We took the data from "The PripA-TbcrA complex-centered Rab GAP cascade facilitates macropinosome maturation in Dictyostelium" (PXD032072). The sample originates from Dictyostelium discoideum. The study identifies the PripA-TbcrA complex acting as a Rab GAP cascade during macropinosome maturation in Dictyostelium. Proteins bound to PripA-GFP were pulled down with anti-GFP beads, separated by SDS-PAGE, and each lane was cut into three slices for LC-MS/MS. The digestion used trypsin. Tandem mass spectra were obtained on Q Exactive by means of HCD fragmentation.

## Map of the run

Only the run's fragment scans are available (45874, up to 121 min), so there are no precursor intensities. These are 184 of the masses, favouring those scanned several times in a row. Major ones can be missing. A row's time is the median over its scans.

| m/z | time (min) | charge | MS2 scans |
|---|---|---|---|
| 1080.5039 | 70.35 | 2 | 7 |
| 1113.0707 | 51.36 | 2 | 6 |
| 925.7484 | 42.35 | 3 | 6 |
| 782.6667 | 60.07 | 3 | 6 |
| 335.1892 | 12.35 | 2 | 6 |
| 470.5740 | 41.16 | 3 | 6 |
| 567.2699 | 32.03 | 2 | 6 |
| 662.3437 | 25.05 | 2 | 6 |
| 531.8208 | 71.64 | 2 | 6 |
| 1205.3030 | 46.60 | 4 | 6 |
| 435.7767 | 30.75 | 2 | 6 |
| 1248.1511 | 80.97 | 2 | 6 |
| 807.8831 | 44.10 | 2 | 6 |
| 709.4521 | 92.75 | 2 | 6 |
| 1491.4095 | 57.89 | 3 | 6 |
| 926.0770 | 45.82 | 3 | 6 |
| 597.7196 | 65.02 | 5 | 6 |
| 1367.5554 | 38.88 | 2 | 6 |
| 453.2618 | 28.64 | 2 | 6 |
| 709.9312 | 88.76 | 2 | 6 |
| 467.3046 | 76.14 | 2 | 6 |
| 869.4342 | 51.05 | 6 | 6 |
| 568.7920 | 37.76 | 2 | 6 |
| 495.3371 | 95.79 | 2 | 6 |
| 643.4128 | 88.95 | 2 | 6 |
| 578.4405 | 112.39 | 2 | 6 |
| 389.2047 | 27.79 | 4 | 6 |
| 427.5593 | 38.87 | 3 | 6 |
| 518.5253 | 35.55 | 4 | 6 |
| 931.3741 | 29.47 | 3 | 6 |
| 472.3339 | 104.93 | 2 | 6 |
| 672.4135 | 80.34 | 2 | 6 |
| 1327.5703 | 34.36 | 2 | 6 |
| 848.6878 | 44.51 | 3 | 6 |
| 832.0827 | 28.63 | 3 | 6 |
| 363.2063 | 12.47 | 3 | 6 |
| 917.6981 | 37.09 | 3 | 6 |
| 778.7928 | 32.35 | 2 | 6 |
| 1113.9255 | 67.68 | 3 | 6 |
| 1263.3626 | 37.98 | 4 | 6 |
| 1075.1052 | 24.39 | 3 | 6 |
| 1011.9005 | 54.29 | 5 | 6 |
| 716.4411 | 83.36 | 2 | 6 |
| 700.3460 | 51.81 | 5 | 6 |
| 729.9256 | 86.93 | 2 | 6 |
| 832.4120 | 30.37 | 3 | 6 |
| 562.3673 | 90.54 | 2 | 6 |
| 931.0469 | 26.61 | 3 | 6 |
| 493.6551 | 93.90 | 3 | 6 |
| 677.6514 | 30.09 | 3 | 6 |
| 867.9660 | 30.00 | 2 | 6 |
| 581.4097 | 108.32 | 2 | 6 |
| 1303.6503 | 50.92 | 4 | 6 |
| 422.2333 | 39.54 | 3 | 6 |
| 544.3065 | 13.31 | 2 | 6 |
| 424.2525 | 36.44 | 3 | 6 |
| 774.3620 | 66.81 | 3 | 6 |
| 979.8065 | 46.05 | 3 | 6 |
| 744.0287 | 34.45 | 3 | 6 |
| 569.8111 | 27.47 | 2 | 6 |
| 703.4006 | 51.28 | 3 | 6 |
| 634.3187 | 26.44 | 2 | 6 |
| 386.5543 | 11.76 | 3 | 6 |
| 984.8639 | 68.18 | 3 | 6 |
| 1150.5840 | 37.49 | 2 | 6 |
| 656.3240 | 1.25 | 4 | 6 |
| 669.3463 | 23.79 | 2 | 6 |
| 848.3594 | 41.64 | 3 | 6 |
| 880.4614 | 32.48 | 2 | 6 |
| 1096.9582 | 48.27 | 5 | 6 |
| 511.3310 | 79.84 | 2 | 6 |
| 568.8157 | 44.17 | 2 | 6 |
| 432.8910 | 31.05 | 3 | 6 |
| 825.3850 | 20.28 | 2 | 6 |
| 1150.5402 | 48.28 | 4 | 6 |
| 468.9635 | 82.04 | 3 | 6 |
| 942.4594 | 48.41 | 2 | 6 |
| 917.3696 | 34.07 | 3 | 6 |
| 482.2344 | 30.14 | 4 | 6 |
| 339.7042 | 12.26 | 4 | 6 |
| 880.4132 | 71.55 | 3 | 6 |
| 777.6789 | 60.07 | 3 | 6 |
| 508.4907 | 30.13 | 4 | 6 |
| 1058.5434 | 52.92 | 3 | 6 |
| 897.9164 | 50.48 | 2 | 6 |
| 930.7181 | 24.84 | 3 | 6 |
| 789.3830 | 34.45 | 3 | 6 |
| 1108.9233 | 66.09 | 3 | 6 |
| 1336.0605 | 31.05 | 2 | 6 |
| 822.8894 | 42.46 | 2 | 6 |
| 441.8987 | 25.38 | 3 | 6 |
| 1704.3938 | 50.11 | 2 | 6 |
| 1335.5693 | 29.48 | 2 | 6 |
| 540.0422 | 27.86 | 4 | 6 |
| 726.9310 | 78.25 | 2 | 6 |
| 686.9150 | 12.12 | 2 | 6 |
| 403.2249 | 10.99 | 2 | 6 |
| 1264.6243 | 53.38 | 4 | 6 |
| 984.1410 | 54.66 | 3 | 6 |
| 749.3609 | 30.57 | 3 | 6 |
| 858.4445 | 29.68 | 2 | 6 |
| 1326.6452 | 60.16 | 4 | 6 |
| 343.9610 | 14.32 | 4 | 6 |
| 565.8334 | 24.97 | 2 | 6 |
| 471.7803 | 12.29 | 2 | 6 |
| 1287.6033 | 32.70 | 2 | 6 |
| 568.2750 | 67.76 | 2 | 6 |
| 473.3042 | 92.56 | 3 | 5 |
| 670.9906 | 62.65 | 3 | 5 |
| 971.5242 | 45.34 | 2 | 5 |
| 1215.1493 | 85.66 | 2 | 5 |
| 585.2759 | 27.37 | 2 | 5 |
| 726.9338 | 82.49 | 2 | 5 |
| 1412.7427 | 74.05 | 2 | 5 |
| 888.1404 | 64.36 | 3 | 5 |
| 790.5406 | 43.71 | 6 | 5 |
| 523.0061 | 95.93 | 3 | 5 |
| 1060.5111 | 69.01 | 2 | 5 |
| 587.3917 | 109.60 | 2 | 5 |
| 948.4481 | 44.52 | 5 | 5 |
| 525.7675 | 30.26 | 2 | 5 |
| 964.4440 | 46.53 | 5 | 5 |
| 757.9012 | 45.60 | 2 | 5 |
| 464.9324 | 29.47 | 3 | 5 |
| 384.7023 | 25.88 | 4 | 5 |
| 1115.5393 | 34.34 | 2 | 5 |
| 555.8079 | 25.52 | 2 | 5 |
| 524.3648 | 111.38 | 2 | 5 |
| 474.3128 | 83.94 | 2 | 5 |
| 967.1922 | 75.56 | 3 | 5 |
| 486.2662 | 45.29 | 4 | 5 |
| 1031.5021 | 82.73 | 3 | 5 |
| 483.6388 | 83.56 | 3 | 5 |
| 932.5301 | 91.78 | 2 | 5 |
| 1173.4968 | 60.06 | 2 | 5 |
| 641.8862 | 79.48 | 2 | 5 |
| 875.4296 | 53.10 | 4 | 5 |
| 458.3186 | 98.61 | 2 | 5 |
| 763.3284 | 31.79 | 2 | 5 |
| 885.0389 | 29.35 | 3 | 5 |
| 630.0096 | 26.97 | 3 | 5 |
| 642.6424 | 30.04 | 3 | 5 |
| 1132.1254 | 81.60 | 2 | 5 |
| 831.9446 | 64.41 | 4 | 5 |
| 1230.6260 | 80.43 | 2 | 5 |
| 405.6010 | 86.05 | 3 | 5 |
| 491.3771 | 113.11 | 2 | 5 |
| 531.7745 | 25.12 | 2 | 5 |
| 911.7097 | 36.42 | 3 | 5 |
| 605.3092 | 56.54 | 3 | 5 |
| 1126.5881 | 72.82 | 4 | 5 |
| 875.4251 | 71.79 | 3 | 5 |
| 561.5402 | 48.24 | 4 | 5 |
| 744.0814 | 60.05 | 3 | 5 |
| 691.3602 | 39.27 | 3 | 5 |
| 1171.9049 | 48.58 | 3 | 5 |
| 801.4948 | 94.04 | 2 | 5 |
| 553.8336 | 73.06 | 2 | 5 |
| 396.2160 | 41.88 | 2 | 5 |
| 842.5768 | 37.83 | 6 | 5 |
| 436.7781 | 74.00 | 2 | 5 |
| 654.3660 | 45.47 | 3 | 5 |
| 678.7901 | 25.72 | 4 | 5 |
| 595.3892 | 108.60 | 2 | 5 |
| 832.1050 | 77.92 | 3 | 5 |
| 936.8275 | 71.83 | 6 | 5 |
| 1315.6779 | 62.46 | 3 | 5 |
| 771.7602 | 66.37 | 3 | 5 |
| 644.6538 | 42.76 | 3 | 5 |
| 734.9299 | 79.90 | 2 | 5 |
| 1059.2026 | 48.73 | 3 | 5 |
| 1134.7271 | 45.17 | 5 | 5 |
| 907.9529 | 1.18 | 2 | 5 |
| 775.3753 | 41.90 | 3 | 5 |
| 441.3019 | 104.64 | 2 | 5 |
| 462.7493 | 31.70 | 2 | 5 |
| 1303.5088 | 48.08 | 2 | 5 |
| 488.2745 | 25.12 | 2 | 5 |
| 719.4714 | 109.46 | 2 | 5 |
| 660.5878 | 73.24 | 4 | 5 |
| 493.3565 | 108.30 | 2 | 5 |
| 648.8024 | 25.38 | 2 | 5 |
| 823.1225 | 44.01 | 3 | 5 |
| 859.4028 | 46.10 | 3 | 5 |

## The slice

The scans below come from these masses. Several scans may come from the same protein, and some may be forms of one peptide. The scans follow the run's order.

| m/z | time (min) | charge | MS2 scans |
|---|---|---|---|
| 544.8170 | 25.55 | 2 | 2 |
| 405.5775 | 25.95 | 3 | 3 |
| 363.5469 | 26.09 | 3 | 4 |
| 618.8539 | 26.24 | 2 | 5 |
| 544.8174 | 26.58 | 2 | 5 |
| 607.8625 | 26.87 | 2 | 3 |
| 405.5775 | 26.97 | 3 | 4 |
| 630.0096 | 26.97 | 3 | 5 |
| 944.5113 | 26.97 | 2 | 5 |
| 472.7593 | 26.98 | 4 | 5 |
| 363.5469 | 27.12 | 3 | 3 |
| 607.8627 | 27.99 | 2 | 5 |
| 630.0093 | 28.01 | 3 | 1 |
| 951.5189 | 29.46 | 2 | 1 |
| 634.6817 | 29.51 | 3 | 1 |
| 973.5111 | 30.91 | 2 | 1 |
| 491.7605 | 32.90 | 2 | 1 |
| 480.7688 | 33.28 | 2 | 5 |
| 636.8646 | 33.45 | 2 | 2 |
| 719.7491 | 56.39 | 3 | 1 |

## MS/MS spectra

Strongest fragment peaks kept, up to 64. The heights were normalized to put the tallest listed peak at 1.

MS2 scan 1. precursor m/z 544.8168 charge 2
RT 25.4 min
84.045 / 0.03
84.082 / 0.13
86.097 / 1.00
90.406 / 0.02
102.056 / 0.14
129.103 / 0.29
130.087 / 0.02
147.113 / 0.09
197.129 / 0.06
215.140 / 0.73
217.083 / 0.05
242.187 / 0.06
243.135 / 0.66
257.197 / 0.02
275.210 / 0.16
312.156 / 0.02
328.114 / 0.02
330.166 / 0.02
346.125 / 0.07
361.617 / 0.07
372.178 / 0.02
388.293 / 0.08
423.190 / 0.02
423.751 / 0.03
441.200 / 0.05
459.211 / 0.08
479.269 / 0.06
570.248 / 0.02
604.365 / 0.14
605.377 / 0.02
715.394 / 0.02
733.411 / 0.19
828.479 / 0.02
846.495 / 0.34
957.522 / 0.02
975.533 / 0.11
Peptide candidates:
- LEIESEIKK [high]
Protein: PH domain-containing protein DDB_G0275795 (DDB_G0275795, Q1ZXL0)
Peak annotations: 84.045 -> imm. E-H2O | 84.082 -> imm. K-NH3 | 86.097 -> imm. L/I | 102.056 -> imm. E | 129.103 -> y1-H2O | 130.087 -> y1-NH3 | 147.113 -> y1 | 215.140 -> a2 | 217.083 -> int ES | 242.187 -> int IK | 243.135 -> b2 | 257.197 -> y2-H2O | 275.210 -> y2 | 312.156 -> int IES-H2O | 328.114 -> int ESE-H2O | 330.166 -> int IES | 346.125 -> int ESE | 372.178 -> int EIE | 388.293 -> y3 | 423.751 -> y7 2+ | 459.211 -> int EIES | 479.269 -> y8-H2O 2+ | 604.365 -> y5 | 715.394 -> y6-H2O | 733.411 -> y6 | 828.479 -> y7-H2O | 846.495 -> y7 | 957.522 -> y8-H2O | 975.533 -> y8

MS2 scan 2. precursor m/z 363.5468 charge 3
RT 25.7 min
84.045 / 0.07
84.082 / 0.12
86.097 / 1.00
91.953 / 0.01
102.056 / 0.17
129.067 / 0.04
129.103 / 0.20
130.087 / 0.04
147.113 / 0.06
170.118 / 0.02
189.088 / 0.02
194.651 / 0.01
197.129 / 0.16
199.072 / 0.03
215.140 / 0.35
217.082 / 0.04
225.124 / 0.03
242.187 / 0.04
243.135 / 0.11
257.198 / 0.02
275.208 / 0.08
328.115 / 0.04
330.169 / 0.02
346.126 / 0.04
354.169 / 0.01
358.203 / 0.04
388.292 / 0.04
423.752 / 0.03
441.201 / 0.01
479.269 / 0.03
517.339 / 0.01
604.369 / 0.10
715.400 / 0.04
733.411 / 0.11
Same neutral mass as scan 1, in a different charge state and at about the same time. Shared peaks include scan 1's b2, y1, y2, y3, y5, y6 and y7 2+.
Peptide candidates:
- LEIESEIKK [high]
Protein: PH domain-containing protein DDB_G0275795 (DDB_G0275795, Q1ZXL0)
Peak annotations: 84.045 -> imm. E-H2O | 84.082 -> imm. K-NH3 | 86.097 -> imm. L/I | 102.056 -> imm. E | 129.103 -> y1-H2O | 130.087 -> y1-NH3 | 147.113 -> y1 | 189.088 -> int ES-CO | 194.651 -> y3 2+ | 199.072 -> int ES-H2O | 215.140 -> a2 | 217.082 -> int ES | 225.124 -> b2-H2O | 242.187 -> int IK | 243.135 -> b2 | 257.198 -> y2-H2O | 275.208 -> y2 | 328.115 -> int ESE-H2O | 330.169 -> int IES | 346.126 -> int ESE | 358.203 -> y6-H2O 2+ | 388.292 -> y3 | 423.752 -> y7 2+ | 479.269 -> y8-H2O 2+ | 517.339 -> y4 | 604.369 -> y5 | 715.400 -> y6-H2O | 733.411 -> y6

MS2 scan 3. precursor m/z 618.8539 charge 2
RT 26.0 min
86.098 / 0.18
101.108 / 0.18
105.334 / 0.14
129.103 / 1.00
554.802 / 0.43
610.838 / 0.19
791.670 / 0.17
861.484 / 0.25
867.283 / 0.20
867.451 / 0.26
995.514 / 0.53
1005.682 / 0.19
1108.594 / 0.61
Peptide candidates:
- KLQLQLDQTK with a sodium ion in place of a proton (+21.982 Da); the site is not settled [low]
Protein: PH domain-containing protein DDB_G0275795 (DDB_G0275795, Q1ZXL0), if the peptide is right
Peak annotations: 86.098 -> imm. L/I | 101.108 -> a1 | 129.103 -> y1-H2O | 554.802 -> y9 2+ | 861.484 -> b7 | 867.451 -> y7 | 995.514 -> y8 | 1108.594 -> y9

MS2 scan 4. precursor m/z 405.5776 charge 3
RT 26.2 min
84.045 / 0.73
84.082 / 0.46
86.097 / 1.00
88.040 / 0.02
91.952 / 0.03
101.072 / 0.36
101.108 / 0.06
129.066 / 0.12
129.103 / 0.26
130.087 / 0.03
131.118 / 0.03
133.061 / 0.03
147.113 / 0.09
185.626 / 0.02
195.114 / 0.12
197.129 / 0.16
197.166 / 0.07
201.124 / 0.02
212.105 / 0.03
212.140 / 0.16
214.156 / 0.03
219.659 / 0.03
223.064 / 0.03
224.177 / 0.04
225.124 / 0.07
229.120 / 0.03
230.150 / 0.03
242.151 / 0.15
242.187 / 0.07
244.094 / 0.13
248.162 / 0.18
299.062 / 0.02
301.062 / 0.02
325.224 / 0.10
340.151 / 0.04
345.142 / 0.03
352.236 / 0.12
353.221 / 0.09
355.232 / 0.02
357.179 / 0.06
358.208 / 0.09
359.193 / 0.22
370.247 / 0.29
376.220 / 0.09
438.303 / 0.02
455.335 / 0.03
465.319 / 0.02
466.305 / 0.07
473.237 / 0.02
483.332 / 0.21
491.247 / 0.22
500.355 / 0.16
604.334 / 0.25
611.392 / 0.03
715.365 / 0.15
Peptide candidates:
- KLQLQLDQTK [high]
Protein: PH domain-containing protein DDB_G0275795 (DDB_G0275795, Q1ZXL0)
Peak annotations: 84.045 -> imm. Q-NH3 | 84.082 -> imm. K-NH3 | 86.097 -> imm. L/I | 88.040 -> imm. D | 101.072 -> imm. Q | 101.108 -> a1 | 129.103 -> y1-H2O | 130.087 -> y1-NH3 | 147.113 -> y1 | 185.626 -> b3 2+ | 201.124 -> int LD-CO | 214.156 -> int LQ-CO | 224.177 -> b2-H2O | 229.120 -> int LD | 230.150 -> y2-H2O | 242.151 -> int LQ | 242.187 -> b2 | 244.094 -> int DQ | 248.162 -> y2 | 345.142 -> int DQT | 352.236 -> b3-H2O | 353.221 -> b3-NH3 | 357.179 -> int QLD | 358.208 -> y3-H2O | 359.193 -> y3-NH3 | 370.247 -> b3 | 376.220 -> y3 | 455.335 -> a4 | 465.319 -> b4-H2O | 466.305 -> b4-NH3 | 473.237 -> y4-H2O | 483.332 -> b4 | 491.247 -> y4 | 604.334 -> y5 | 611.392 -> b5 | 715.365 -> y6-NH3

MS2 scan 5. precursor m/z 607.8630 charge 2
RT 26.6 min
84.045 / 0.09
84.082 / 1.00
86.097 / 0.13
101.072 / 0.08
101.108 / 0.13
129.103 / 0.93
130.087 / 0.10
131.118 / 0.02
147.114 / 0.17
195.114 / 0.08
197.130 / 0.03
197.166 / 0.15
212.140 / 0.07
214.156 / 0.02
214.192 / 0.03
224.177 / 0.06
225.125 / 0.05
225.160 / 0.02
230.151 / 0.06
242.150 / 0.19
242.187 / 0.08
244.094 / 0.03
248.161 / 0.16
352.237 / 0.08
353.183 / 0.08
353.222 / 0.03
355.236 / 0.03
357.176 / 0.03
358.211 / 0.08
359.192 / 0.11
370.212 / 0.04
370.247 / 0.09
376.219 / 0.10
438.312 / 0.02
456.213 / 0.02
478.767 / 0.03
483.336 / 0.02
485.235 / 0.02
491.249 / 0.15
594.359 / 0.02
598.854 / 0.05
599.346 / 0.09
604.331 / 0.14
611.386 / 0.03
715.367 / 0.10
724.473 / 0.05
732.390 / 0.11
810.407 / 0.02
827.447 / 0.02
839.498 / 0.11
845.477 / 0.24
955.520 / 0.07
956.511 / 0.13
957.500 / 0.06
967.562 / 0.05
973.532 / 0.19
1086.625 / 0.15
The same neutral mass as scan 4, in a different charge state and at about the same time. Recurring here: that scan's b3, b4, b5, y1, y2, y3, y4 and y5.
Peptide candidates:
- KLQLQLDQTK [high]
Protein: PH domain-containing protein DDB_G0275795 (DDB_G0275795, Q1ZXL0)
Peak annotations: 84.045 -> imm. Q-NH3 | 84.082 -> imm. K-NH3 | 86.097 -> imm. L/I | 101.072 -> imm. Q | 101.108 -> a1 | 129.103 -> y1-H2O | 130.087 -> y1-NH3 | 147.114 -> y1 | 214.156 -> int LQ-CO | 214.192 -> a2 | 224.177 -> b2-H2O | 225.160 -> b2-NH3 | 230.151 -> y2-H2O | 242.150 -> int LQ | 242.187 -> b2 | 244.094 -> int DQ | 248.161 -> y2 | 352.237 -> b3-H2O | 353.222 -> b3-NH3 | 355.236 -> int LQL | 357.176 -> int QLD | 358.211 -> y3-H2O | 359.192 -> y3-NH3 | 370.212 -> int QLQ | 370.247 -> b3 | 376.219 -> y3 | 483.336 -> b4 | 485.235 -> int QLDQ | 491.249 -> y4 | 594.359 -> b5-NH3 | 598.854 -> p-H2O 2+ | 599.346 -> p-NH3 2+ | 604.331 -> y5 | 611.386 -> b5 | 715.367 -> y6-NH3 | 724.473 -> b6 | 732.390 -> y6 | 839.498 -> b7 | 845.477 -> y7 | 955.520 -> y8-H2O | 956.511 -> y8-NH3 | 967.562 -> b8 | 973.532 -> y8 | 1086.625 -> y9

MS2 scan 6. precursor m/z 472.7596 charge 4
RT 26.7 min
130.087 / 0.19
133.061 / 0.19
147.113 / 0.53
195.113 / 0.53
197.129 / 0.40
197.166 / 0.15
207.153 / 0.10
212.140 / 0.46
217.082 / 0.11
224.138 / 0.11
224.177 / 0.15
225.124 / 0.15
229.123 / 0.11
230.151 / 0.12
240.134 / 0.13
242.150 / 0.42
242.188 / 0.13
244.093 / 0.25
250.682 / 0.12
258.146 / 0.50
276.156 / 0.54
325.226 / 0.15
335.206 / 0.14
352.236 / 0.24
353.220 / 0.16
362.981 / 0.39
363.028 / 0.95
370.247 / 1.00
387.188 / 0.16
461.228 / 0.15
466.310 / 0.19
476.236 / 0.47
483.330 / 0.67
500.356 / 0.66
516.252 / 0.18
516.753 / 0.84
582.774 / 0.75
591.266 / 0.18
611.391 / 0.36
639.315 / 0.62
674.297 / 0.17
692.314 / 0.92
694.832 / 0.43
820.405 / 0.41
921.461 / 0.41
Compared with scan 5, this peptide measures about 673.30 Da heavier. The peaks in common include scan 5's b2, b3, b4, b5 and y1. Shifted by that mass: scan 5's y2 to 921.461 (y8 here).
Peptide candidates:
- KLQLQLDQTKTDAEEK [high]
Protein: PH domain-containing protein DDB_G0275795 (DDB_G0275795, Q1ZXL0)
Peak annotations: 130.087 -> y1-NH3 | 147.113 -> y1 | 212.140 -> int TK-H2O | 217.082 -> int TD | 224.177 -> b2-H2O | 230.151 -> int TK | 242.150 -> int LQ | 242.188 -> b2 | 244.093 -> int DQ | 258.146 -> y2-H2O | 276.156 -> y2 | 352.236 -> b3-H2O | 353.220 -> b3-NH3 | 370.247 -> b3 | 387.188 -> y3-H2O | 461.228 -> y8 2+ | 466.310 -> b4-NH3 | 476.236 -> y4 | 483.330 -> b4 | 516.252 -> y9-H2O 2+ | 516.753 -> y9-NH3 2+ | 582.774 -> y10 2+ | 591.266 -> y5 | 611.391 -> b5 | 639.315 -> y11 2+ | 674.297 -> y6-H2O | 692.314 -> y6 | 694.832 -> y12-NH3 2+ | 820.405 -> y7 | 921.461 -> y8

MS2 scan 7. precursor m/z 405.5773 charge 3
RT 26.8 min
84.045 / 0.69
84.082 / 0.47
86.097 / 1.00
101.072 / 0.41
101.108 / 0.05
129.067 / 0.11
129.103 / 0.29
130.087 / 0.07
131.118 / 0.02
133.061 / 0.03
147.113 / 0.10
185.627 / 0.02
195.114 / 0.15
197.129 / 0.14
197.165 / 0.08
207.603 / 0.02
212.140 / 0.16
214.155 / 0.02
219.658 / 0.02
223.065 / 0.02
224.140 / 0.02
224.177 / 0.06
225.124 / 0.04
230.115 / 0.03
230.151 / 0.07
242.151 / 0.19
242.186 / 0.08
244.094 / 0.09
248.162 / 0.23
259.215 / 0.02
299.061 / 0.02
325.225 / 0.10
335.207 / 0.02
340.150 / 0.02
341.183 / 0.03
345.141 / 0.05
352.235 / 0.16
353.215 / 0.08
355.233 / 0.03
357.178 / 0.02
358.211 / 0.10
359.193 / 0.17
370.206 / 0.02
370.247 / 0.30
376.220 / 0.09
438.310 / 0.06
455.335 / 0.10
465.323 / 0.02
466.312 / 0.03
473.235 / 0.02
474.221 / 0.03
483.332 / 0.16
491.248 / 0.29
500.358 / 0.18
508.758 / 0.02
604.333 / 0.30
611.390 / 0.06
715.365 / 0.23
Same precursor as scan 4. Shared peaks include scan 4's b3 2+, b4, b5, y1, y2, y3, y4 and y5.
Peptide candidates:
- KLQLQLDQTK [high]
Protein: PH domain-containing protein DDB_G0275795 (DDB_G0275795, Q1ZXL0)
Peak annotations: 84.045 -> imm. Q-NH3 | 84.082 -> imm. K-NH3 | 86.097 -> imm. L/I | 101.072 -> imm. Q | 101.108 -> a1 | 129.103 -> y1-H2O | 130.087 -> y1-NH3 | 147.113 -> y1 | 185.627 -> b3 2+ | 214.155 -> int LQ-CO | 224.177 -> b2-H2O | 230.115 -> int QT | 230.151 -> y2-H2O | 242.151 -> int LQ | 242.186 -> b2 | 244.094 -> int DQ | 248.162 -> y2 | 345.141 -> int DQT | 352.235 -> b3-H2O | 355.233 -> int LQL | 357.178 -> int QLD | 358.211 -> y3-H2O | 359.193 -> y3-NH3 | 370.247 -> b3 | 376.220 -> y3 | 455.335 -> a4 | 465.323 -> b4-H2O | 473.235 -> y4-H2O | 474.221 -> y4-NH3 | 483.332 -> b4 | 491.248 -> y4 | 604.333 -> y5 | 611.390 -> b5 | 715.365 -> y6-NH3

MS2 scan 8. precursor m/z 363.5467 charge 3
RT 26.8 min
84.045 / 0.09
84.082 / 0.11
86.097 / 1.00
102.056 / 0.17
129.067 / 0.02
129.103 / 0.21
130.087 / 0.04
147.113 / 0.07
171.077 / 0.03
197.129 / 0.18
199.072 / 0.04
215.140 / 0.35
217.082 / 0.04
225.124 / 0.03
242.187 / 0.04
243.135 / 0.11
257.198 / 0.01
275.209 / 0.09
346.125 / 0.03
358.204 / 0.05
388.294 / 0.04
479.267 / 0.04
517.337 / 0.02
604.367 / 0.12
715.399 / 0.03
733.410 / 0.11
Same precursor as scan 2. Shared peaks include scan 2's b2, y1, y2, y3, y4, y5 and y6.
Peptide candidates:
- LEIESEIKK [high]
Protein: PH domain-containing protein DDB_G0275795 (DDB_G0275795, Q1ZXL0)
Peak annotations: 84.045 -> imm. E-H2O | 84.082 -> imm. K-NH3 | 86.097 -> imm. L/I | 102.056 -> imm. E | 129.103 -> y1-H2O | 130.087 -> y1-NH3 | 147.113 -> y1 | 199.072 -> int ES-H2O | 215.140 -> a2 | 217.082 -> int ES | 225.124 -> b2-H2O | 242.187 -> int IK | 243.135 -> b2 | 257.198 -> y2-H2O | 275.209 -> y2 | 346.125 -> int ESE | 358.204 -> y6-H2O 2+ | 388.294 -> y3 | 479.267 -> y8-H2O 2+ | 517.337 -> y4 | 604.367 -> y5 | 715.399 -> y6-H2O | 733.410 -> y6

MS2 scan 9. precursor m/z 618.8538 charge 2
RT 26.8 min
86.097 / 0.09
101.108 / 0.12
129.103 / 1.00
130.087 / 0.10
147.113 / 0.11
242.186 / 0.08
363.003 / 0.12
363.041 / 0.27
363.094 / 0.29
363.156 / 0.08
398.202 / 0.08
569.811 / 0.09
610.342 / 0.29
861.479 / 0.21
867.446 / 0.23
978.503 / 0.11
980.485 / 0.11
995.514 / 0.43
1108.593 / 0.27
Compared with scan 5, the neutral mass is about 21.98 Da heavier. The peaks in common include that scan's b2 and y1. Moved by the same mass: that scan's b7 to 861.479, y7 to 867.446, y8 to 995.514, y9 to 1108.593.
Peptide candidates:
- KLQLQLDQTK plus a sodium ion in place of a proton (+21.982 Da), site not determined [fairly high]
Protein: PH domain-containing protein DDB_G0275795 (DDB_G0275795, Q1ZXL0)
Peak annotations: 86.097 -> imm. L/I | 101.108 -> a1 | 129.103 -> y1-H2O | 130.087 -> y1-NH3 | 147.113 -> y1 | 242.186 -> b2 | 610.342 -> p-NH3 2+ | 861.479 -> b7 | 867.446 -> y7 | 995.514 -> y8 | 1108.593 -> y9

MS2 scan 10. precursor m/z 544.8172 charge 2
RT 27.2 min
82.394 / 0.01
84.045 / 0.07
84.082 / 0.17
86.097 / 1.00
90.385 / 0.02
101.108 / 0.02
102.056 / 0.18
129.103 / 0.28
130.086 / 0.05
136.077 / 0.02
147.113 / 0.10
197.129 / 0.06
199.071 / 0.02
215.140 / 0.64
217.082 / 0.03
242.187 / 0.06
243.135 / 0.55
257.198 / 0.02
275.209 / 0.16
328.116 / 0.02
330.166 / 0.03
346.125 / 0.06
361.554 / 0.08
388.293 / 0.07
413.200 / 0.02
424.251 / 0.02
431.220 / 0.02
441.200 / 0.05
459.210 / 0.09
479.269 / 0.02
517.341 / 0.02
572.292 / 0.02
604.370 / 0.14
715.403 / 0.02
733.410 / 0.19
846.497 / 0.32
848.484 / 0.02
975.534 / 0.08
Same precursor as scan 1, but 2 min later. Recurring here: scan 1's b2, y1, y2, y3, y5, y6, y7 and y8.
Peptide candidates:
- LEIESEIKK [high]
Protein: PH domain-containing protein DDB_G0275795 (DDB_G0275795, Q1ZXL0)
Peak annotations: 84.045 -> imm. E-H2O | 84.082 -> imm. K-NH3 | 86.097 -> imm. L/I | 101.108 -> imm. K | 102.056 -> imm. E | 129.103 -> y1-H2O | 130.086 -> y1-NH3 | 147.113 -> y1 | 199.071 -> int ES-H2O | 215.140 -> a2 | 217.082 -> int ES | 242.187 -> int IK | 243.135 -> b2 | 257.198 -> y2-H2O | 275.209 -> y2 | 328.116 -> int ESE-H2O | 330.166 -> int IES | 346.125 -> int ESE | 388.293 -> y3 | 459.210 -> int EIES | 479.269 -> y8-H2O 2+ | 517.341 -> y4 | 572.292 -> b5 | 604.370 -> y5 | 715.403 -> y6-H2O | 733.410 -> y6 | 846.497 -> y7 | 975.534 -> y8

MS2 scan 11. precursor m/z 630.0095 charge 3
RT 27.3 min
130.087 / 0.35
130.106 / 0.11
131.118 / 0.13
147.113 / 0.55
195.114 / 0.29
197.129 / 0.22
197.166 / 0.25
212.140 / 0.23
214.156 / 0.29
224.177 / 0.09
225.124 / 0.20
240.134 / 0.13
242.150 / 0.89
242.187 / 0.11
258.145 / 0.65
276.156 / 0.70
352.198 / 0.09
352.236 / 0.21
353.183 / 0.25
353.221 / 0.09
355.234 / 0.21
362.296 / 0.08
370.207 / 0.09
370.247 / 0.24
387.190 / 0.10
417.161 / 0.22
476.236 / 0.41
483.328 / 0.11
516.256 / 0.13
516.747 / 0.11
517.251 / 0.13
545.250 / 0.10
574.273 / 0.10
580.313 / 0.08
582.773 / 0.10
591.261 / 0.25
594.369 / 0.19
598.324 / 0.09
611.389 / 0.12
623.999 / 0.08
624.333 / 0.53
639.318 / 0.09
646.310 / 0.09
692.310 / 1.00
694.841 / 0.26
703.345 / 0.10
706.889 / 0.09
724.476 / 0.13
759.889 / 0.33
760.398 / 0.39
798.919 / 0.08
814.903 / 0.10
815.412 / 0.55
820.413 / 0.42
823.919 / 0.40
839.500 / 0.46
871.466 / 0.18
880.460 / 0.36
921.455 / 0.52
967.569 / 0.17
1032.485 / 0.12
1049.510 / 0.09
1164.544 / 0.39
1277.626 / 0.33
The same neutral mass as scan 6, in a different charge state. Recurring here: scan 6's y2, y4, y5, y6, y7, y8, y10 2+ and y11 2+.
Peptide candidates:
- KLQLQLDQTKTDAEEK [high]
Protein: PH domain-containing protein DDB_G0275795 (DDB_G0275795, Q1ZXL0)
Peak annotations: 130.087 -> y1-NH3 | 147.113 -> y1 | 214.156 -> int LQ-CO | 224.177 -> b2-H2O | 242.150 -> int LQ | 242.187 -> b2 | 258.145 -> y2-H2O | 276.156 -> y2 | 352.236 -> b3-H2O | 353.221 -> b3-NH3 | 355.234 -> int LQL | 370.207 -> int QLQ | 370.247 -> b3 | 387.190 -> y3-H2O | 417.161 -> int TDAE | 476.236 -> y4 | 483.328 -> b4 | 516.256 -> y9-H2O 2+ | 516.747 -> y9-NH3 2+ | 517.251 -> y9-NH3 2+ isotope | 582.773 -> y10 2+ | 591.261 -> y5 | 594.369 -> b5-NH3 | 611.389 -> b5 | 623.999 -> p-H2O 3+ | 624.333 -> p-NH3 3+ | 639.318 -> y11 2+ | 692.310 -> y6 | 694.841 -> y12-NH3 2+ | 703.345 -> y12 2+ | 706.889 -> b12 2+ | 724.476 -> b6 | 759.889 -> y13 2+ | 760.398 -> y13 2+ isotope | 814.903 -> y14-H2O 2+ | 815.412 -> y14-NH3 2+ | 820.413 -> y7 | 823.919 -> y14 2+ | 839.500 -> b7 | 880.460 -> y15 2+ | 921.455 -> y8 | 967.569 -> b8 | 1032.485 -> y9-NH3 | 1049.510 -> y9 | 1164.544 -> y10 | 1277.626 -> y11

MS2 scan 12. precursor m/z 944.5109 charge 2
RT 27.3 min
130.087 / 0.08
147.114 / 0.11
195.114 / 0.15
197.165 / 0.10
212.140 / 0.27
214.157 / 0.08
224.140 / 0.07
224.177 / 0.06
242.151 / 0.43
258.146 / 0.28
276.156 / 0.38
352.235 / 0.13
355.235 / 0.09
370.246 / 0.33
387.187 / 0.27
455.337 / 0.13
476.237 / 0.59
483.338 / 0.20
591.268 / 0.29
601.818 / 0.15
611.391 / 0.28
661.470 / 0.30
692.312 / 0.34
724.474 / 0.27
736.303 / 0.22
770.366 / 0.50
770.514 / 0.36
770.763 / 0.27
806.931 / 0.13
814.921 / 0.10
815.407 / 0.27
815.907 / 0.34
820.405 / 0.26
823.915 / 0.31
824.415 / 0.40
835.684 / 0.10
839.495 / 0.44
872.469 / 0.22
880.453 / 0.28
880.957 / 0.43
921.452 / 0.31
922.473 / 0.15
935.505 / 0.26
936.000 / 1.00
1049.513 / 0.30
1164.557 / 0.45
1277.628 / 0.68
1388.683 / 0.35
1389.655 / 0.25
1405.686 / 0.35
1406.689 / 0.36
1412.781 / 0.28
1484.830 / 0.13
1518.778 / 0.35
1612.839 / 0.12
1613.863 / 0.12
Same neutral mass as scan 11, at another charge and at about the same time. The peaks in common include scan 11's y6, y7, y8, y9, y10, y11, y14 2+ and y15 2+.
Peptide candidates:
- KLQLQLDQTKTDAEEK [high]
Protein: PH domain-containing protein DDB_G0275795 (DDB_G0275795, Q1ZXL0)
Peak annotations: 130.087 -> y1-NH3 | 147.114 -> y1 | 214.157 -> int LQ-CO | 224.177 -> b2-H2O | 242.151 -> int LQ | 258.146 -> y2-H2O | 276.156 -> y2 | 352.235 -> b3-H2O | 355.235 -> int LQL | 370.246 -> b3 | 387.187 -> y3-H2O | 455.337 -> a4 | 476.237 -> y4 | 483.338 -> b4 | 591.268 -> y5 | 611.391 -> b5 | 692.312 -> y6 | 724.474 -> b6 | 806.931 -> b14 2+ | 814.921 -> y14-H2O 2+ | 815.407 -> y14-NH3 2+ | 815.907 -> y14-NH3 2+ isotope | 820.405 -> y7 | 823.915 -> y14 2+ | 824.415 -> y14 2+ isotope | 839.495 -> b7 | 880.453 -> y15 2+ | 880.957 -> y15 2+ isotope | 921.452 -> y8 | 935.505 -> p-H2O 2+ | 936.000 -> p-NH3 2+ | 1049.513 -> y9 | 1164.557 -> y10 | 1277.628 -> y11 | 1405.686 -> y12 | 1406.689 -> y12 isotope | 1412.781 -> b12 | 1518.778 -> y13 | 1612.839 -> b14

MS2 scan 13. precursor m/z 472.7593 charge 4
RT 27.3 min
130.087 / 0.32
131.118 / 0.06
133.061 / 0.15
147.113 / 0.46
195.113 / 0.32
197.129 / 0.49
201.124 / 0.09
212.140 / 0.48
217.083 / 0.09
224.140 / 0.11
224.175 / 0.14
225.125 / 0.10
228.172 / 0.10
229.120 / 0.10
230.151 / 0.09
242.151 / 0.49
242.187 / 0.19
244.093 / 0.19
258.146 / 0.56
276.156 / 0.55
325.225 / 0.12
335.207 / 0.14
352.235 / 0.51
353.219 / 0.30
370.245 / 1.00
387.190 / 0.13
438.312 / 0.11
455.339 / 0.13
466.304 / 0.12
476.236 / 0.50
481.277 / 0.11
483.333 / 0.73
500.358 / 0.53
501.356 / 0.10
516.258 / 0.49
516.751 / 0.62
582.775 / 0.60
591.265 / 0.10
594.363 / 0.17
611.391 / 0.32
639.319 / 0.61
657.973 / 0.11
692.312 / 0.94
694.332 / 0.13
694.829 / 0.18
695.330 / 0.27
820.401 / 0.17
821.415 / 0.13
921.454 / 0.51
The same neutral mass as scan 12, in a different charge state and at about the same time. Shared peaks include that scan's b5, y1, y2, y4, y5, y6, y7 and y8.
Peptide candidates:
- KLQLQLDQTKTDAEEK [high]
Protein: PH domain-containing protein DDB_G0275795 (DDB_G0275795, Q1ZXL0)
Peak annotations: 130.087 -> y1-NH3 | 147.113 -> y1 | 201.124 -> int LD-CO | 212.140 -> int TK-H2O | 217.083 -> int TD | 224.175 -> b2-H2O | 229.120 -> int LD | 230.151 -> int TK | 242.151 -> int LQ | 242.187 -> b2 | 244.093 -> int DQ | 258.146 -> y2-H2O | 276.156 -> y2 | 352.235 -> b3-H2O | 353.219 -> b3-NH3 | 370.245 -> b3 | 387.190 -> y3-H2O | 466.304 -> b4-NH3 | 476.236 -> y4 | 483.333 -> b4 | 516.258 -> y9-H2O 2+ | 516.751 -> y9-NH3 2+ | 582.775 -> y10 2+ | 591.265 -> y5 | 594.363 -> b5-NH3 | 611.391 -> b5 | 639.319 -> y11 2+ | 692.312 -> y6 | 694.332 -> y12-H2O 2+ | 694.829 -> y12-NH3 2+ | 695.330 -> y12-NH3 2+ isotope | 820.401 -> y7 | 921.454 -> y8

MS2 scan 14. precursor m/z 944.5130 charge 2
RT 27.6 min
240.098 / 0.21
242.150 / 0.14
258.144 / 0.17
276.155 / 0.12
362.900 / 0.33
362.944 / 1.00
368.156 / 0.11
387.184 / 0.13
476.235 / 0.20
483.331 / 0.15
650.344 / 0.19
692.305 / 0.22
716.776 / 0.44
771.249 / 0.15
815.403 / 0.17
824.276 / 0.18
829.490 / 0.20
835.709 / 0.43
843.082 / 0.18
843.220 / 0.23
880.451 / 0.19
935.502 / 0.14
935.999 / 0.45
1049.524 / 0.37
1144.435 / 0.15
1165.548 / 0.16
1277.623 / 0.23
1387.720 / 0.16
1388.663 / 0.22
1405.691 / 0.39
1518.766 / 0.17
The same neutral mass as scan 6, at another charge. The peaks in common include that scan's b4, y2, y4 and y6.
Peptide candidates:
- KLQLQLDQTKTDAEEK [high]
Protein: PH domain-containing protein DDB_G0275795 (DDB_G0275795, Q1ZXL0)
Peak annotations: 242.150 -> int LQ | 258.144 -> y2-H2O | 276.155 -> y2 | 387.184 -> y3-H2O | 476.235 -> y4 | 483.331 -> b4 | 692.305 -> y6 | 815.403 -> y14-NH3 2+ | 880.451 -> y15 2+ | 935.502 -> p-H2O 2+ | 935.999 -> p-NH3 2+ | 1049.524 -> y9 | 1277.623 -> y11 | 1388.663 -> y12-NH3 | 1405.691 -> y12 | 1518.766 -> y13

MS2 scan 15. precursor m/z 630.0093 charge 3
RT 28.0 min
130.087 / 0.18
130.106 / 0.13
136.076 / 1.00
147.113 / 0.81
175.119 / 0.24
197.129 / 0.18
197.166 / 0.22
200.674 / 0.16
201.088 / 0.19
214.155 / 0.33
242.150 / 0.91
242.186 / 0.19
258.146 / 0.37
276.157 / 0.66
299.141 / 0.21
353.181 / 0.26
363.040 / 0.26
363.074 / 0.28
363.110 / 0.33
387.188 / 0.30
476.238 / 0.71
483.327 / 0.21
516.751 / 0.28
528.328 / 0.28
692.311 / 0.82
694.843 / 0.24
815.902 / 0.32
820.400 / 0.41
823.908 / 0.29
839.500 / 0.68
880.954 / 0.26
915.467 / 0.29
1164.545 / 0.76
Same precursor as scan 11. Recurring here: scan 11's b7, y1, y2, y4, y6, y7, y10 and y14 2+.
Peptide candidates:
- KLQLQLDQTKTDAEEK [high]
Protein: PH domain-containing protein DDB_G0275795 (DDB_G0275795, Q1ZXL0)
Peak annotations: 130.087 -> y1-NH3 | 147.113 -> y1 | 201.088 -> int AE | 214.155 -> int LQ-CO | 242.150 -> int LQ | 242.186 -> b2 | 258.146 -> y2-H2O | 276.157 -> y2 | 387.188 -> y3-H2O | 476.238 -> y4 | 483.327 -> b4 | 516.751 -> y9-NH3 2+ | 692.311 -> y6 | 694.843 -> y12-NH3 2+ | 820.400 -> y7 | 823.908 -> y14 2+ | 839.500 -> b7 | 1164.545 -> y10

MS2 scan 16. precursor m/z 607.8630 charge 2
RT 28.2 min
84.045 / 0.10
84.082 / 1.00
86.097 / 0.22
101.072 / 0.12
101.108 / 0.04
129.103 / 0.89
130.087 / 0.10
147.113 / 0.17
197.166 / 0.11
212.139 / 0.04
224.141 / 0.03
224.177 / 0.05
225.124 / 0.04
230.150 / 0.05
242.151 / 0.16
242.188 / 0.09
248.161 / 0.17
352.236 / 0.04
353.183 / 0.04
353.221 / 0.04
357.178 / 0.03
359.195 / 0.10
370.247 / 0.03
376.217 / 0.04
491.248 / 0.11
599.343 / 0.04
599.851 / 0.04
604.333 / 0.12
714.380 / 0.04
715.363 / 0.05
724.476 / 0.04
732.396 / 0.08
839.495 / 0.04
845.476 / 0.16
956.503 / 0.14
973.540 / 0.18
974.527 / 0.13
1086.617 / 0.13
Same precursor as scan 5, but 2 min later. The peaks in common include scan 5's y2, y3, y4, y5, y6, y7, y8 and y9.
Peptide candidates:
- KLQLQLDQTK [high]
Protein: PH domain-containing protein DDB_G0275795 (DDB_G0275795, Q1ZXL0)
Peak annotations: 84.045 -> imm. Q-NH3 | 84.082 -> imm. K-NH3 | 86.097 -> imm. L/I | 101.072 -> imm. Q | 101.108 -> a1 | 129.103 -> y1-H2O | 130.087 -> y1-NH3 | 147.113 -> y1 | 224.177 -> b2-H2O | 230.150 -> y2-H2O | 242.151 -> int LQ | 242.188 -> b2 | 248.161 -> y2 | 352.236 -> b3-H2O | 353.221 -> b3-NH3 | 357.178 -> int QLD | 359.195 -> y3-NH3 | 370.247 -> b3 | 376.217 -> y3 | 491.248 -> y4 | 599.343 -> p-NH3 2+ | 604.333 -> y5 | 714.380 -> y6-H2O | 715.363 -> y6-NH3 | 724.476 -> b6 | 732.396 -> y6 | 839.495 -> b7 | 845.476 -> y7 | 956.503 -> y8-NH3 | 973.540 -> y8 | 1086.617 -> y9

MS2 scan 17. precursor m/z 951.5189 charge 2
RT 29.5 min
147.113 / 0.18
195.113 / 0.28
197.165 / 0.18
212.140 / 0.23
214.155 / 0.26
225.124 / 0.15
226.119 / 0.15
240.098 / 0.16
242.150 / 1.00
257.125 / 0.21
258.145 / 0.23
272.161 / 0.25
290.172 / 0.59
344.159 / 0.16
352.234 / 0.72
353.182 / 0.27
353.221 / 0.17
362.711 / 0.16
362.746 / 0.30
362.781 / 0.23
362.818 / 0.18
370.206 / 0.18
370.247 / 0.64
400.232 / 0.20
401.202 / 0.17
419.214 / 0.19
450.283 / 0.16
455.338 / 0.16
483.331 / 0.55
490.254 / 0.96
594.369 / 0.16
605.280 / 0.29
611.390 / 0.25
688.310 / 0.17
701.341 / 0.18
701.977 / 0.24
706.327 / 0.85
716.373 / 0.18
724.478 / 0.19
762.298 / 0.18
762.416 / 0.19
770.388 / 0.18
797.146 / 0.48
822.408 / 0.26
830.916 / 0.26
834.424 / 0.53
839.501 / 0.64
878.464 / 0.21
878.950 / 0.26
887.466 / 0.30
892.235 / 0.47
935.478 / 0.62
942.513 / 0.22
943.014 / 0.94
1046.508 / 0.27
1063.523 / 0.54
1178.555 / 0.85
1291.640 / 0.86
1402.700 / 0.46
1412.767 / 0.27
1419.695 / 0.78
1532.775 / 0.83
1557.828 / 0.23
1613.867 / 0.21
Against scan 14, the neutral mass is about 14.01 Da heavier. Shared peaks include that scan's b4. Shifted by that mass: scan 14's y2 to 290.172, y4 to 490.254, y6 to 706.327, y9 to 1063.523, y11 to 1291.640.
Peptide candidates:
- KLQLQLDQTKTDAEE[+14.0157]K [fairly high]
Protein: PH domain-containing protein DDB_G0275795 (DDB_G0275795, Q1ZXL0)
Peak annotations: 147.113 -> y1 | 214.155 -> int LQ-CO | 242.150 -> int LQ | 272.161 -> y2-H2O | 290.172 -> y2 | 352.234 -> b3-H2O | 353.221 -> b3-NH3 | 370.206 -> int QLQ | 370.247 -> b3 | 401.202 -> y3-H2O | 419.214 -> y3 | 455.338 -> a4 | 483.331 -> b4 | 490.254 -> y4 | 594.369 -> b5-NH3 | 605.280 -> y5 | 611.390 -> b5 | 688.310 -> y6-H2O | 701.341 -> y12-H2O 2+ | 706.327 -> y6 | 724.478 -> b6 | 822.408 -> y14-NH3 2+ | 830.916 -> y14 2+ | 834.424 -> y7 | 839.501 -> b7 | 878.464 -> b15 2+ | 878.950 -> y15-NH3 2+ | 887.466 -> y15 2+ | 935.478 -> y8 | 942.513 -> p-H2O 2+ | 943.014 -> p-NH3 2+ | 1046.508 -> y9-NH3 | 1063.523 -> y9 | 1178.555 -> y10 | 1291.640 -> y11 | 1412.767 -> b12 | 1419.695 -> y12 | 1532.775 -> y13

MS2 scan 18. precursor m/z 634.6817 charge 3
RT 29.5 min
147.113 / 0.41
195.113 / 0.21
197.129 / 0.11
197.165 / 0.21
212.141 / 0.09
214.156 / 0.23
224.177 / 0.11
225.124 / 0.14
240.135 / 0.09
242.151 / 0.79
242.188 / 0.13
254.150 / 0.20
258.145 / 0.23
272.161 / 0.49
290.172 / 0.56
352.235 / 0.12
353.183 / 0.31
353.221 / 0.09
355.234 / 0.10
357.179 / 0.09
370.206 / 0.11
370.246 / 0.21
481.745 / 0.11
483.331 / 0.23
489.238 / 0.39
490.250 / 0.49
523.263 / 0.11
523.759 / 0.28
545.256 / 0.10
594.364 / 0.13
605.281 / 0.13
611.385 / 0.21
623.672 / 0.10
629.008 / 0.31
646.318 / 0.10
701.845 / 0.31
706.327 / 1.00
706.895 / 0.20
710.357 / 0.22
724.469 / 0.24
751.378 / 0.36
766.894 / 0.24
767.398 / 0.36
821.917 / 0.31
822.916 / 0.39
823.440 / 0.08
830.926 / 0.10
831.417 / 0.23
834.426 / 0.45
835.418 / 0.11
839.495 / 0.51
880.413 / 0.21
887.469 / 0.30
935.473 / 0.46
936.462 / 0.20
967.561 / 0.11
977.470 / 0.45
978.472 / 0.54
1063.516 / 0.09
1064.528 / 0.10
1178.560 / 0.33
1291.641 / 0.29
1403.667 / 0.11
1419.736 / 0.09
The same neutral mass as scan 17, at another charge and at about the same time. Recurring here: that scan's y5, y6, y7, y8, y10, y11, y14 2+ and y15 2+.
Peptide candidates:
- KLQLQLDQTKTDAEE[+14.0157]K [fairly high]
Protein: PH domain-containing protein DDB_G0275795 (DDB_G0275795, Q1ZXL0)
Peak annotations: 147.113 -> y1 | 214.156 -> int LQ-CO | 224.177 -> b2-H2O | 242.151 -> int LQ | 242.188 -> b2 | 272.161 -> y2-H2O | 290.172 -> y2 | 352.235 -> b3-H2O | 353.221 -> b3-NH3 | 355.234 -> int LQL | 357.179 -> int QLD | 370.246 -> b3 | 483.331 -> b4 | 490.250 -> y4 | 523.263 -> y9-H2O 2+ | 523.759 -> y9-NH3 2+ | 594.364 -> b5-NH3 | 605.281 -> y5 | 611.385 -> b5 | 629.008 -> p-NH3 3+ | 646.318 -> y11 2+ | 701.845 -> y12-NH3 2+ | 706.327 -> y6 | 706.895 -> b12 2+ | 710.357 -> y12 2+ | 724.469 -> b6 | 766.894 -> y13 2+ | 767.398 -> y13 2+ isotope | 821.917 -> y14-H2O 2+ | 830.926 -> y14 2+ | 834.426 -> y7 | 839.495 -> b7 | 887.469 -> y15 2+ | 935.473 -> y8 | 967.561 -> b8 | 1178.560 -> y10 | 1291.641 -> y11

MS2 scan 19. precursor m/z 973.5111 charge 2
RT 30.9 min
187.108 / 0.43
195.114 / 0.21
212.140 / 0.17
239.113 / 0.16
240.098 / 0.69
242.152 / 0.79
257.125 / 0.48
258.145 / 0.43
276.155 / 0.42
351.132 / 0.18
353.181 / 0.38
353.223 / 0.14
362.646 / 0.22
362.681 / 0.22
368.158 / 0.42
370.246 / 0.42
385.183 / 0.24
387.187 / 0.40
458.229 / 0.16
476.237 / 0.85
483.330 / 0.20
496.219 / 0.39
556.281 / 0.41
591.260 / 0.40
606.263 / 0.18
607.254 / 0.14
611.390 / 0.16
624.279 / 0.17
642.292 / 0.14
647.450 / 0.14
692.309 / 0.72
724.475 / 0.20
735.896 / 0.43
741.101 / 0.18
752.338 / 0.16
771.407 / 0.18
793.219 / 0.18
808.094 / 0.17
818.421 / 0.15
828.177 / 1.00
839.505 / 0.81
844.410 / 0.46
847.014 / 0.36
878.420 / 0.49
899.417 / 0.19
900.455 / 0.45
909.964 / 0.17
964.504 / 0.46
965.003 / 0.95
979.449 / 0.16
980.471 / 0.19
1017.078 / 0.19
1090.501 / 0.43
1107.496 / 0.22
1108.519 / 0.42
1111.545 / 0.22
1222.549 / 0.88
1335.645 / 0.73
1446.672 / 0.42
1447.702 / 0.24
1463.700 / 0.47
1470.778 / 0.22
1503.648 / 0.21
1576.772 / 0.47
Against scan 14, this peptide measures about 58.00 Da heavier. Shared peaks include that scan's b4, y2, y4 and y6. Moved by the same mass: that scan's y11 to 1335.645, y12 to 1463.700, y13 to 1576.772.
Peptide candidates:
- KLQLQLDQTK[+58.0055]TDAEEK [medium]
Protein: PH domain-containing protein DDB_G0275795 (DDB_G0275795, Q1ZXL0), if the peptide is right
Peak annotations: 242.152 -> int LQ | 258.145 -> y2-H2O | 276.155 -> y2 | 353.223 -> b3-NH3 | 370.246 -> b3 | 387.187 -> y3-H2O | 458.229 -> y4-H2O | 476.237 -> y4 | 483.330 -> b4 | 591.260 -> y5 | 611.390 -> b5 | 692.309 -> y6 | 724.475 -> b6 | 735.896 -> b12 2+ | 771.407 -> b13 2+ | 839.505 -> b7 | 844.410 -> y14-NH3 2+ | 878.420 -> y7 | 900.455 -> b15 2+ | 964.504 -> p-H2O 2+ | 965.003 -> p-NH3 2+ | 979.449 -> y8 | 1090.501 -> y9-NH3 | 1222.549 -> y10 | 1335.645 -> y11 | 1446.672 -> y12-NH3 | 1463.700 -> y12 | 1470.778 -> b12 | 1576.772 -> y13

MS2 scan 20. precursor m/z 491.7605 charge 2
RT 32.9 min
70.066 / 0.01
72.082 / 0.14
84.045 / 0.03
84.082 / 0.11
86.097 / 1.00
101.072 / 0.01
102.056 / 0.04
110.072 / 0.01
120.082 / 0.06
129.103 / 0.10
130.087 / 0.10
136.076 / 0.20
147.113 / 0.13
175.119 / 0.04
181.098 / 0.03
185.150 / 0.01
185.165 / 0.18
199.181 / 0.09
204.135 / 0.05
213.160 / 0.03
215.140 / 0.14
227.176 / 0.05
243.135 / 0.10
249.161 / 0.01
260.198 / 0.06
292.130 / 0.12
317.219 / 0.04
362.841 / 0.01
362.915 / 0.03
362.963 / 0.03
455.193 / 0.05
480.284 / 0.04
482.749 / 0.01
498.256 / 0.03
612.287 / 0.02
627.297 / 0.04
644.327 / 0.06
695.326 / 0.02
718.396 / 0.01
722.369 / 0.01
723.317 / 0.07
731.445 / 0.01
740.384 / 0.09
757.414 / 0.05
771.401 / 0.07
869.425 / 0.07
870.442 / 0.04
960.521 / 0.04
Relative to scan 8, this peptide measures about 106.11 Da lighter. Shared peaks include that scan's b2 and y1. Moved by the same mass: that scan's y5 to 498.256 (y4 here), y6 to 627.297 (y5 here).
Peptide candidates:
- LEIESEIK with a sodium ion in place of a proton (+21.982 Da) (unlocalised) [fairly high]
Protein: PH domain-containing protein DDB_G0275795 (DDB_G0275795, Q1ZXL0)
Peak annotations: 84.045 -> imm. E-H2O | 84.082 -> imm. K-NH3 | 86.097 -> imm. L/I | 102.056 -> imm. E | 129.103 -> y1-H2O | 130.087 -> y1-NH3 | 147.113 -> y1 | 215.140 -> a2 | 243.135 -> b2 | 260.198 -> y2 | 482.749 -> p-H2O 2+ | 498.256 -> y4 | 627.297 -> y5 | 695.326 -> a6 | 722.369 -> y6-H2O | 723.317 -> b6 | 740.384 -> y6 | 869.425 -> y7

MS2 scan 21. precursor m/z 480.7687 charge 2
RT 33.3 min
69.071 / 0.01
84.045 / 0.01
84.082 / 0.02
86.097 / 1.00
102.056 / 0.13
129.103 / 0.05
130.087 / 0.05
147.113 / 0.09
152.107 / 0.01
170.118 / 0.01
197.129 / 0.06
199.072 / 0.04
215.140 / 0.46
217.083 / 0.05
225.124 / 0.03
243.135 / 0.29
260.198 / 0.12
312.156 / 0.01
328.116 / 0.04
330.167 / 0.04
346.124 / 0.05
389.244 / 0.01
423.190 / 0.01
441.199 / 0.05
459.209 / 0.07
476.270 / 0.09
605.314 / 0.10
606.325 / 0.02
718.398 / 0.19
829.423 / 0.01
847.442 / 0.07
Relative to scan 20, this peptide measures about 21.98 Da lighter. Recurring here: scan 20's b2, y1 and y2. Moved by the same mass: that scan's y4 to 476.270, y5 to 605.314, y6 to 718.398, y7 to 847.442.
Peptide candidates:
- LEIESEIK [high]
Protein: PH domain-containing protein DDB_G0275795 (DDB_G0275795, Q1ZXL0)
Peak annotations: 84.045 -> imm. E-H2O | 84.082 -> imm. K-NH3 | 86.097 -> imm. L/I | 102.056 -> imm. E | 129.103 -> y1-H2O | 130.087 -> y1-NH3 | 147.113 -> y1 | 199.072 -> int ES-H2O | 215.140 -> a2 | 217.083 -> int ES | 225.124 -> b2-H2O | 243.135 -> b2 | 260.198 -> y2 | 312.156 -> int IES-H2O | 328.116 -> int ESE-H2O | 330.167 -> int IES | 346.124 -> int ESE | 389.244 -> y3 | 459.209 -> int EIES | 476.270 -> y4 | 605.314 -> y5 | 718.398 -> y6 | 829.423 -> y7-H2O | 847.442 -> y7

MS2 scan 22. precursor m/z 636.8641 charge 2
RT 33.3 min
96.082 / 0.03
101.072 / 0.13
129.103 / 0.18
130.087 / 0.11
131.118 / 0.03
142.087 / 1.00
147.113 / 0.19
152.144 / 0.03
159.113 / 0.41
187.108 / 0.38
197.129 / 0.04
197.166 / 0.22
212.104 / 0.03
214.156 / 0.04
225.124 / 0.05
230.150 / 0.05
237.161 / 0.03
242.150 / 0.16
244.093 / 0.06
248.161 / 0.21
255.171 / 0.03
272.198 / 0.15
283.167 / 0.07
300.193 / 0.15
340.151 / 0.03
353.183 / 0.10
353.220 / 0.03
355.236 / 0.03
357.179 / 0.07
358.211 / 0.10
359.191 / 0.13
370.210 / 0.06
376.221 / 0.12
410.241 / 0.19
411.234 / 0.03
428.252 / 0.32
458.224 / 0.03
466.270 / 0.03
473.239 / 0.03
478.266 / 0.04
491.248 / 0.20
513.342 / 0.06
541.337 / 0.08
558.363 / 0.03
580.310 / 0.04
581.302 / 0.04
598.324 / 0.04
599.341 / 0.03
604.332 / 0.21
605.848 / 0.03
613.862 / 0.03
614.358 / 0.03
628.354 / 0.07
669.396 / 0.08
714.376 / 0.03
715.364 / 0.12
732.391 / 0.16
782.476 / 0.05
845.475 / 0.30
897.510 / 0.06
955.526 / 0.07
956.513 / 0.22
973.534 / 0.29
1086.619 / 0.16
Compared with scan 5, this peptide measures about 58.00 Da heavier. Shared peaks include scan 5's y2, y3, y4, y5, y6, y7, y8 and y9. Shifted by that mass: that scan's b2 to 300.193, b3 to 428.252, b4 to 541.337, b5 to 669.396, b6 to 782.476.
Peptide candidates:
- K[+58.0055]LQLQLDQTK [medium]
Protein: PH domain-containing protein DDB_G0275795 (DDB_G0275795, Q1ZXL0), if the peptide is right
Peak annotations: 101.072 -> imm. Q | 129.103 -> y1-H2O | 130.087 -> y1-NH3 | 147.113 -> y1 | 159.113 -> a1 | 214.156 -> int LQ-CO | 230.150 -> y2-H2O | 242.150 -> int LQ | 244.093 -> int DQ | 248.161 -> y2 | 272.198 -> a2 | 283.167 -> b2-NH3 | 300.193 -> b2 | 355.236 -> int LQL | 357.179 -> int QLD | 358.211 -> y3-H2O | 359.191 -> y3-NH3 | 370.210 -> int QLQ | 376.221 -> y3 | 410.241 -> b3-H2O | 428.252 -> b3 | 458.224 -> int LDQT | 473.239 -> y4-H2O | 478.266 -> y8-H2O 2+ | 491.248 -> y4 | 513.342 -> a4 | 541.337 -> b4 | 604.332 -> y5 | 628.354 -> p-NH3 2+ | 669.396 -> b5 | 714.376 -> y6-H2O | 715.364 -> y6-NH3 | 732.391 -> y6 | 782.476 -> b6 | 845.475 -> y7 | 897.510 -> b7 | 955.526 -> y8-H2O | 956.513 -> y8-NH3 | 973.534 -> y8 | 1086.619 -> y9

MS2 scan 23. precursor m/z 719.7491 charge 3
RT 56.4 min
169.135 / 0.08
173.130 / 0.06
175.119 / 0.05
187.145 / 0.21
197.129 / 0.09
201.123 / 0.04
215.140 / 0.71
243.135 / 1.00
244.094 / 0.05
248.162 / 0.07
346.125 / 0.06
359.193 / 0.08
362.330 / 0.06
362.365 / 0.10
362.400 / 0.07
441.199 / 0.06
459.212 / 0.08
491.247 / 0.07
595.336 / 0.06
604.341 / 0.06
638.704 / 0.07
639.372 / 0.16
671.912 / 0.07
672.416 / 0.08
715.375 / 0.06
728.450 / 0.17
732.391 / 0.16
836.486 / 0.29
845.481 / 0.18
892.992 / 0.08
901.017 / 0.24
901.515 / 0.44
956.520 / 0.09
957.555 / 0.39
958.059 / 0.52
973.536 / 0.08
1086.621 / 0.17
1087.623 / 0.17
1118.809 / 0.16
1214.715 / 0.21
Peptide candidates:
- LEIESEIKKLQLQLDQTK as its M+1 isotope [high]
Protein: PH domain-containing protein DDB_G0275795 (DDB_G0275795, Q1ZXL0)
Peak annotations: 215.140 -> a2 | 243.135 -> b2 | 244.094 -> int DQ | 248.162 -> y2 | 346.125 -> int ESE | 359.193 -> y3-NH3 | 459.212 -> int EIES | 491.247 -> y4 | 604.341 -> y5 | 638.704 -> y16 3+ | 671.912 -> y11 2+ | 672.416 -> y11 2+ isotope | 728.450 -> y12 2+ | 732.391 -> y6 | 836.486 -> y14 2+ | 845.481 -> y7 | 901.017 -> y15 2+ | 901.515 -> y15 2+ isotope | 956.520 -> y8-NH3 | 957.555 -> y16 2+ | 958.059 -> y16 2+ isotope | 973.536 -> y8 | 1086.621 -> y9 | 1087.623 -> y9 isotope | 1214.715 -> y10

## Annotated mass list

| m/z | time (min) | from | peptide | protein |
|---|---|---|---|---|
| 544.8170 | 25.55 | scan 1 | LEIESEIKK | DDB_G0275795 |
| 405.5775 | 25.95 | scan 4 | KLQLQLDQTK | DDB_G0275795 |
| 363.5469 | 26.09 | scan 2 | LEIESEIKK | DDB_G0275795 |
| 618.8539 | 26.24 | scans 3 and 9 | KLQLQLDQTK with a sodium ion in place of a proton (+21.982 Da); the site is not settled | DDB_G0275795 |
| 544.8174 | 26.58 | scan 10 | LEIESEIKK | DDB_G0275795 |
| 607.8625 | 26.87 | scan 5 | KLQLQLDQTK | DDB_G0275795 |
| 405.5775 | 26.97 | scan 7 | KLQLQLDQTK | DDB_G0275795 |
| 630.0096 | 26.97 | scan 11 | KLQLQLDQTKTDAEEK | DDB_G0275795 |
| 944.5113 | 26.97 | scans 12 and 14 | KLQLQLDQTKTDAEEK | DDB_G0275795 |
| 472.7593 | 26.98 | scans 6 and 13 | KLQLQLDQTKTDAEEK | DDB_G0275795 |
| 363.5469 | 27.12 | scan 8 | LEIESEIKK | DDB_G0275795 |
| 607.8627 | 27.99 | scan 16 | KLQLQLDQTK | DDB_G0275795 |
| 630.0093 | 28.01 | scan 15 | KLQLQLDQTKTDAEEK | DDB_G0275795 |
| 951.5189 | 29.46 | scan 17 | KLQLQLDQTKTDAEE[+14.0157]K | DDB_G0275795 |
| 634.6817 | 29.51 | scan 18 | KLQLQLDQTKTDAEE[+14.0157]K | DDB_G0275795 |
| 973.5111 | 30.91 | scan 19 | KLQLQLDQTK[+58.0055]TDAEEK (uncertain) | DDB_G0275795, if the peptide is right |
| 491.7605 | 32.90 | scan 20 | LEIESEIK with a sodium ion in place of a proton (+21.982 Da) (unlocalised) | DDB_G0275795 |
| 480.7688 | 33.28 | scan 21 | LEIESEIK | DDB_G0275795 |
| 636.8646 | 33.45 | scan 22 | K[+58.0055]LQLQLDQTK (uncertain) | DDB_G0275795, if the peptide is right |
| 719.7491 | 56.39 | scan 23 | LEIESEIKKLQLQLDQTK as its M+1 isotope | DDB_G0275795 |

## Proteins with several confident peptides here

- Scans 1, 2, 4, 5, 6, 7, 8, 9, 10, 11, 12, 13, 14, 15, 16, 17, 18, 20, 21 and 23: 5 peptides of PH domain-containing protein DDB_G0275795 (DDB_G0275795, Q1ZXL0). These scans cover residues 509-532 of its 808 residues. Scans 3, 19 and 22 may belong here too.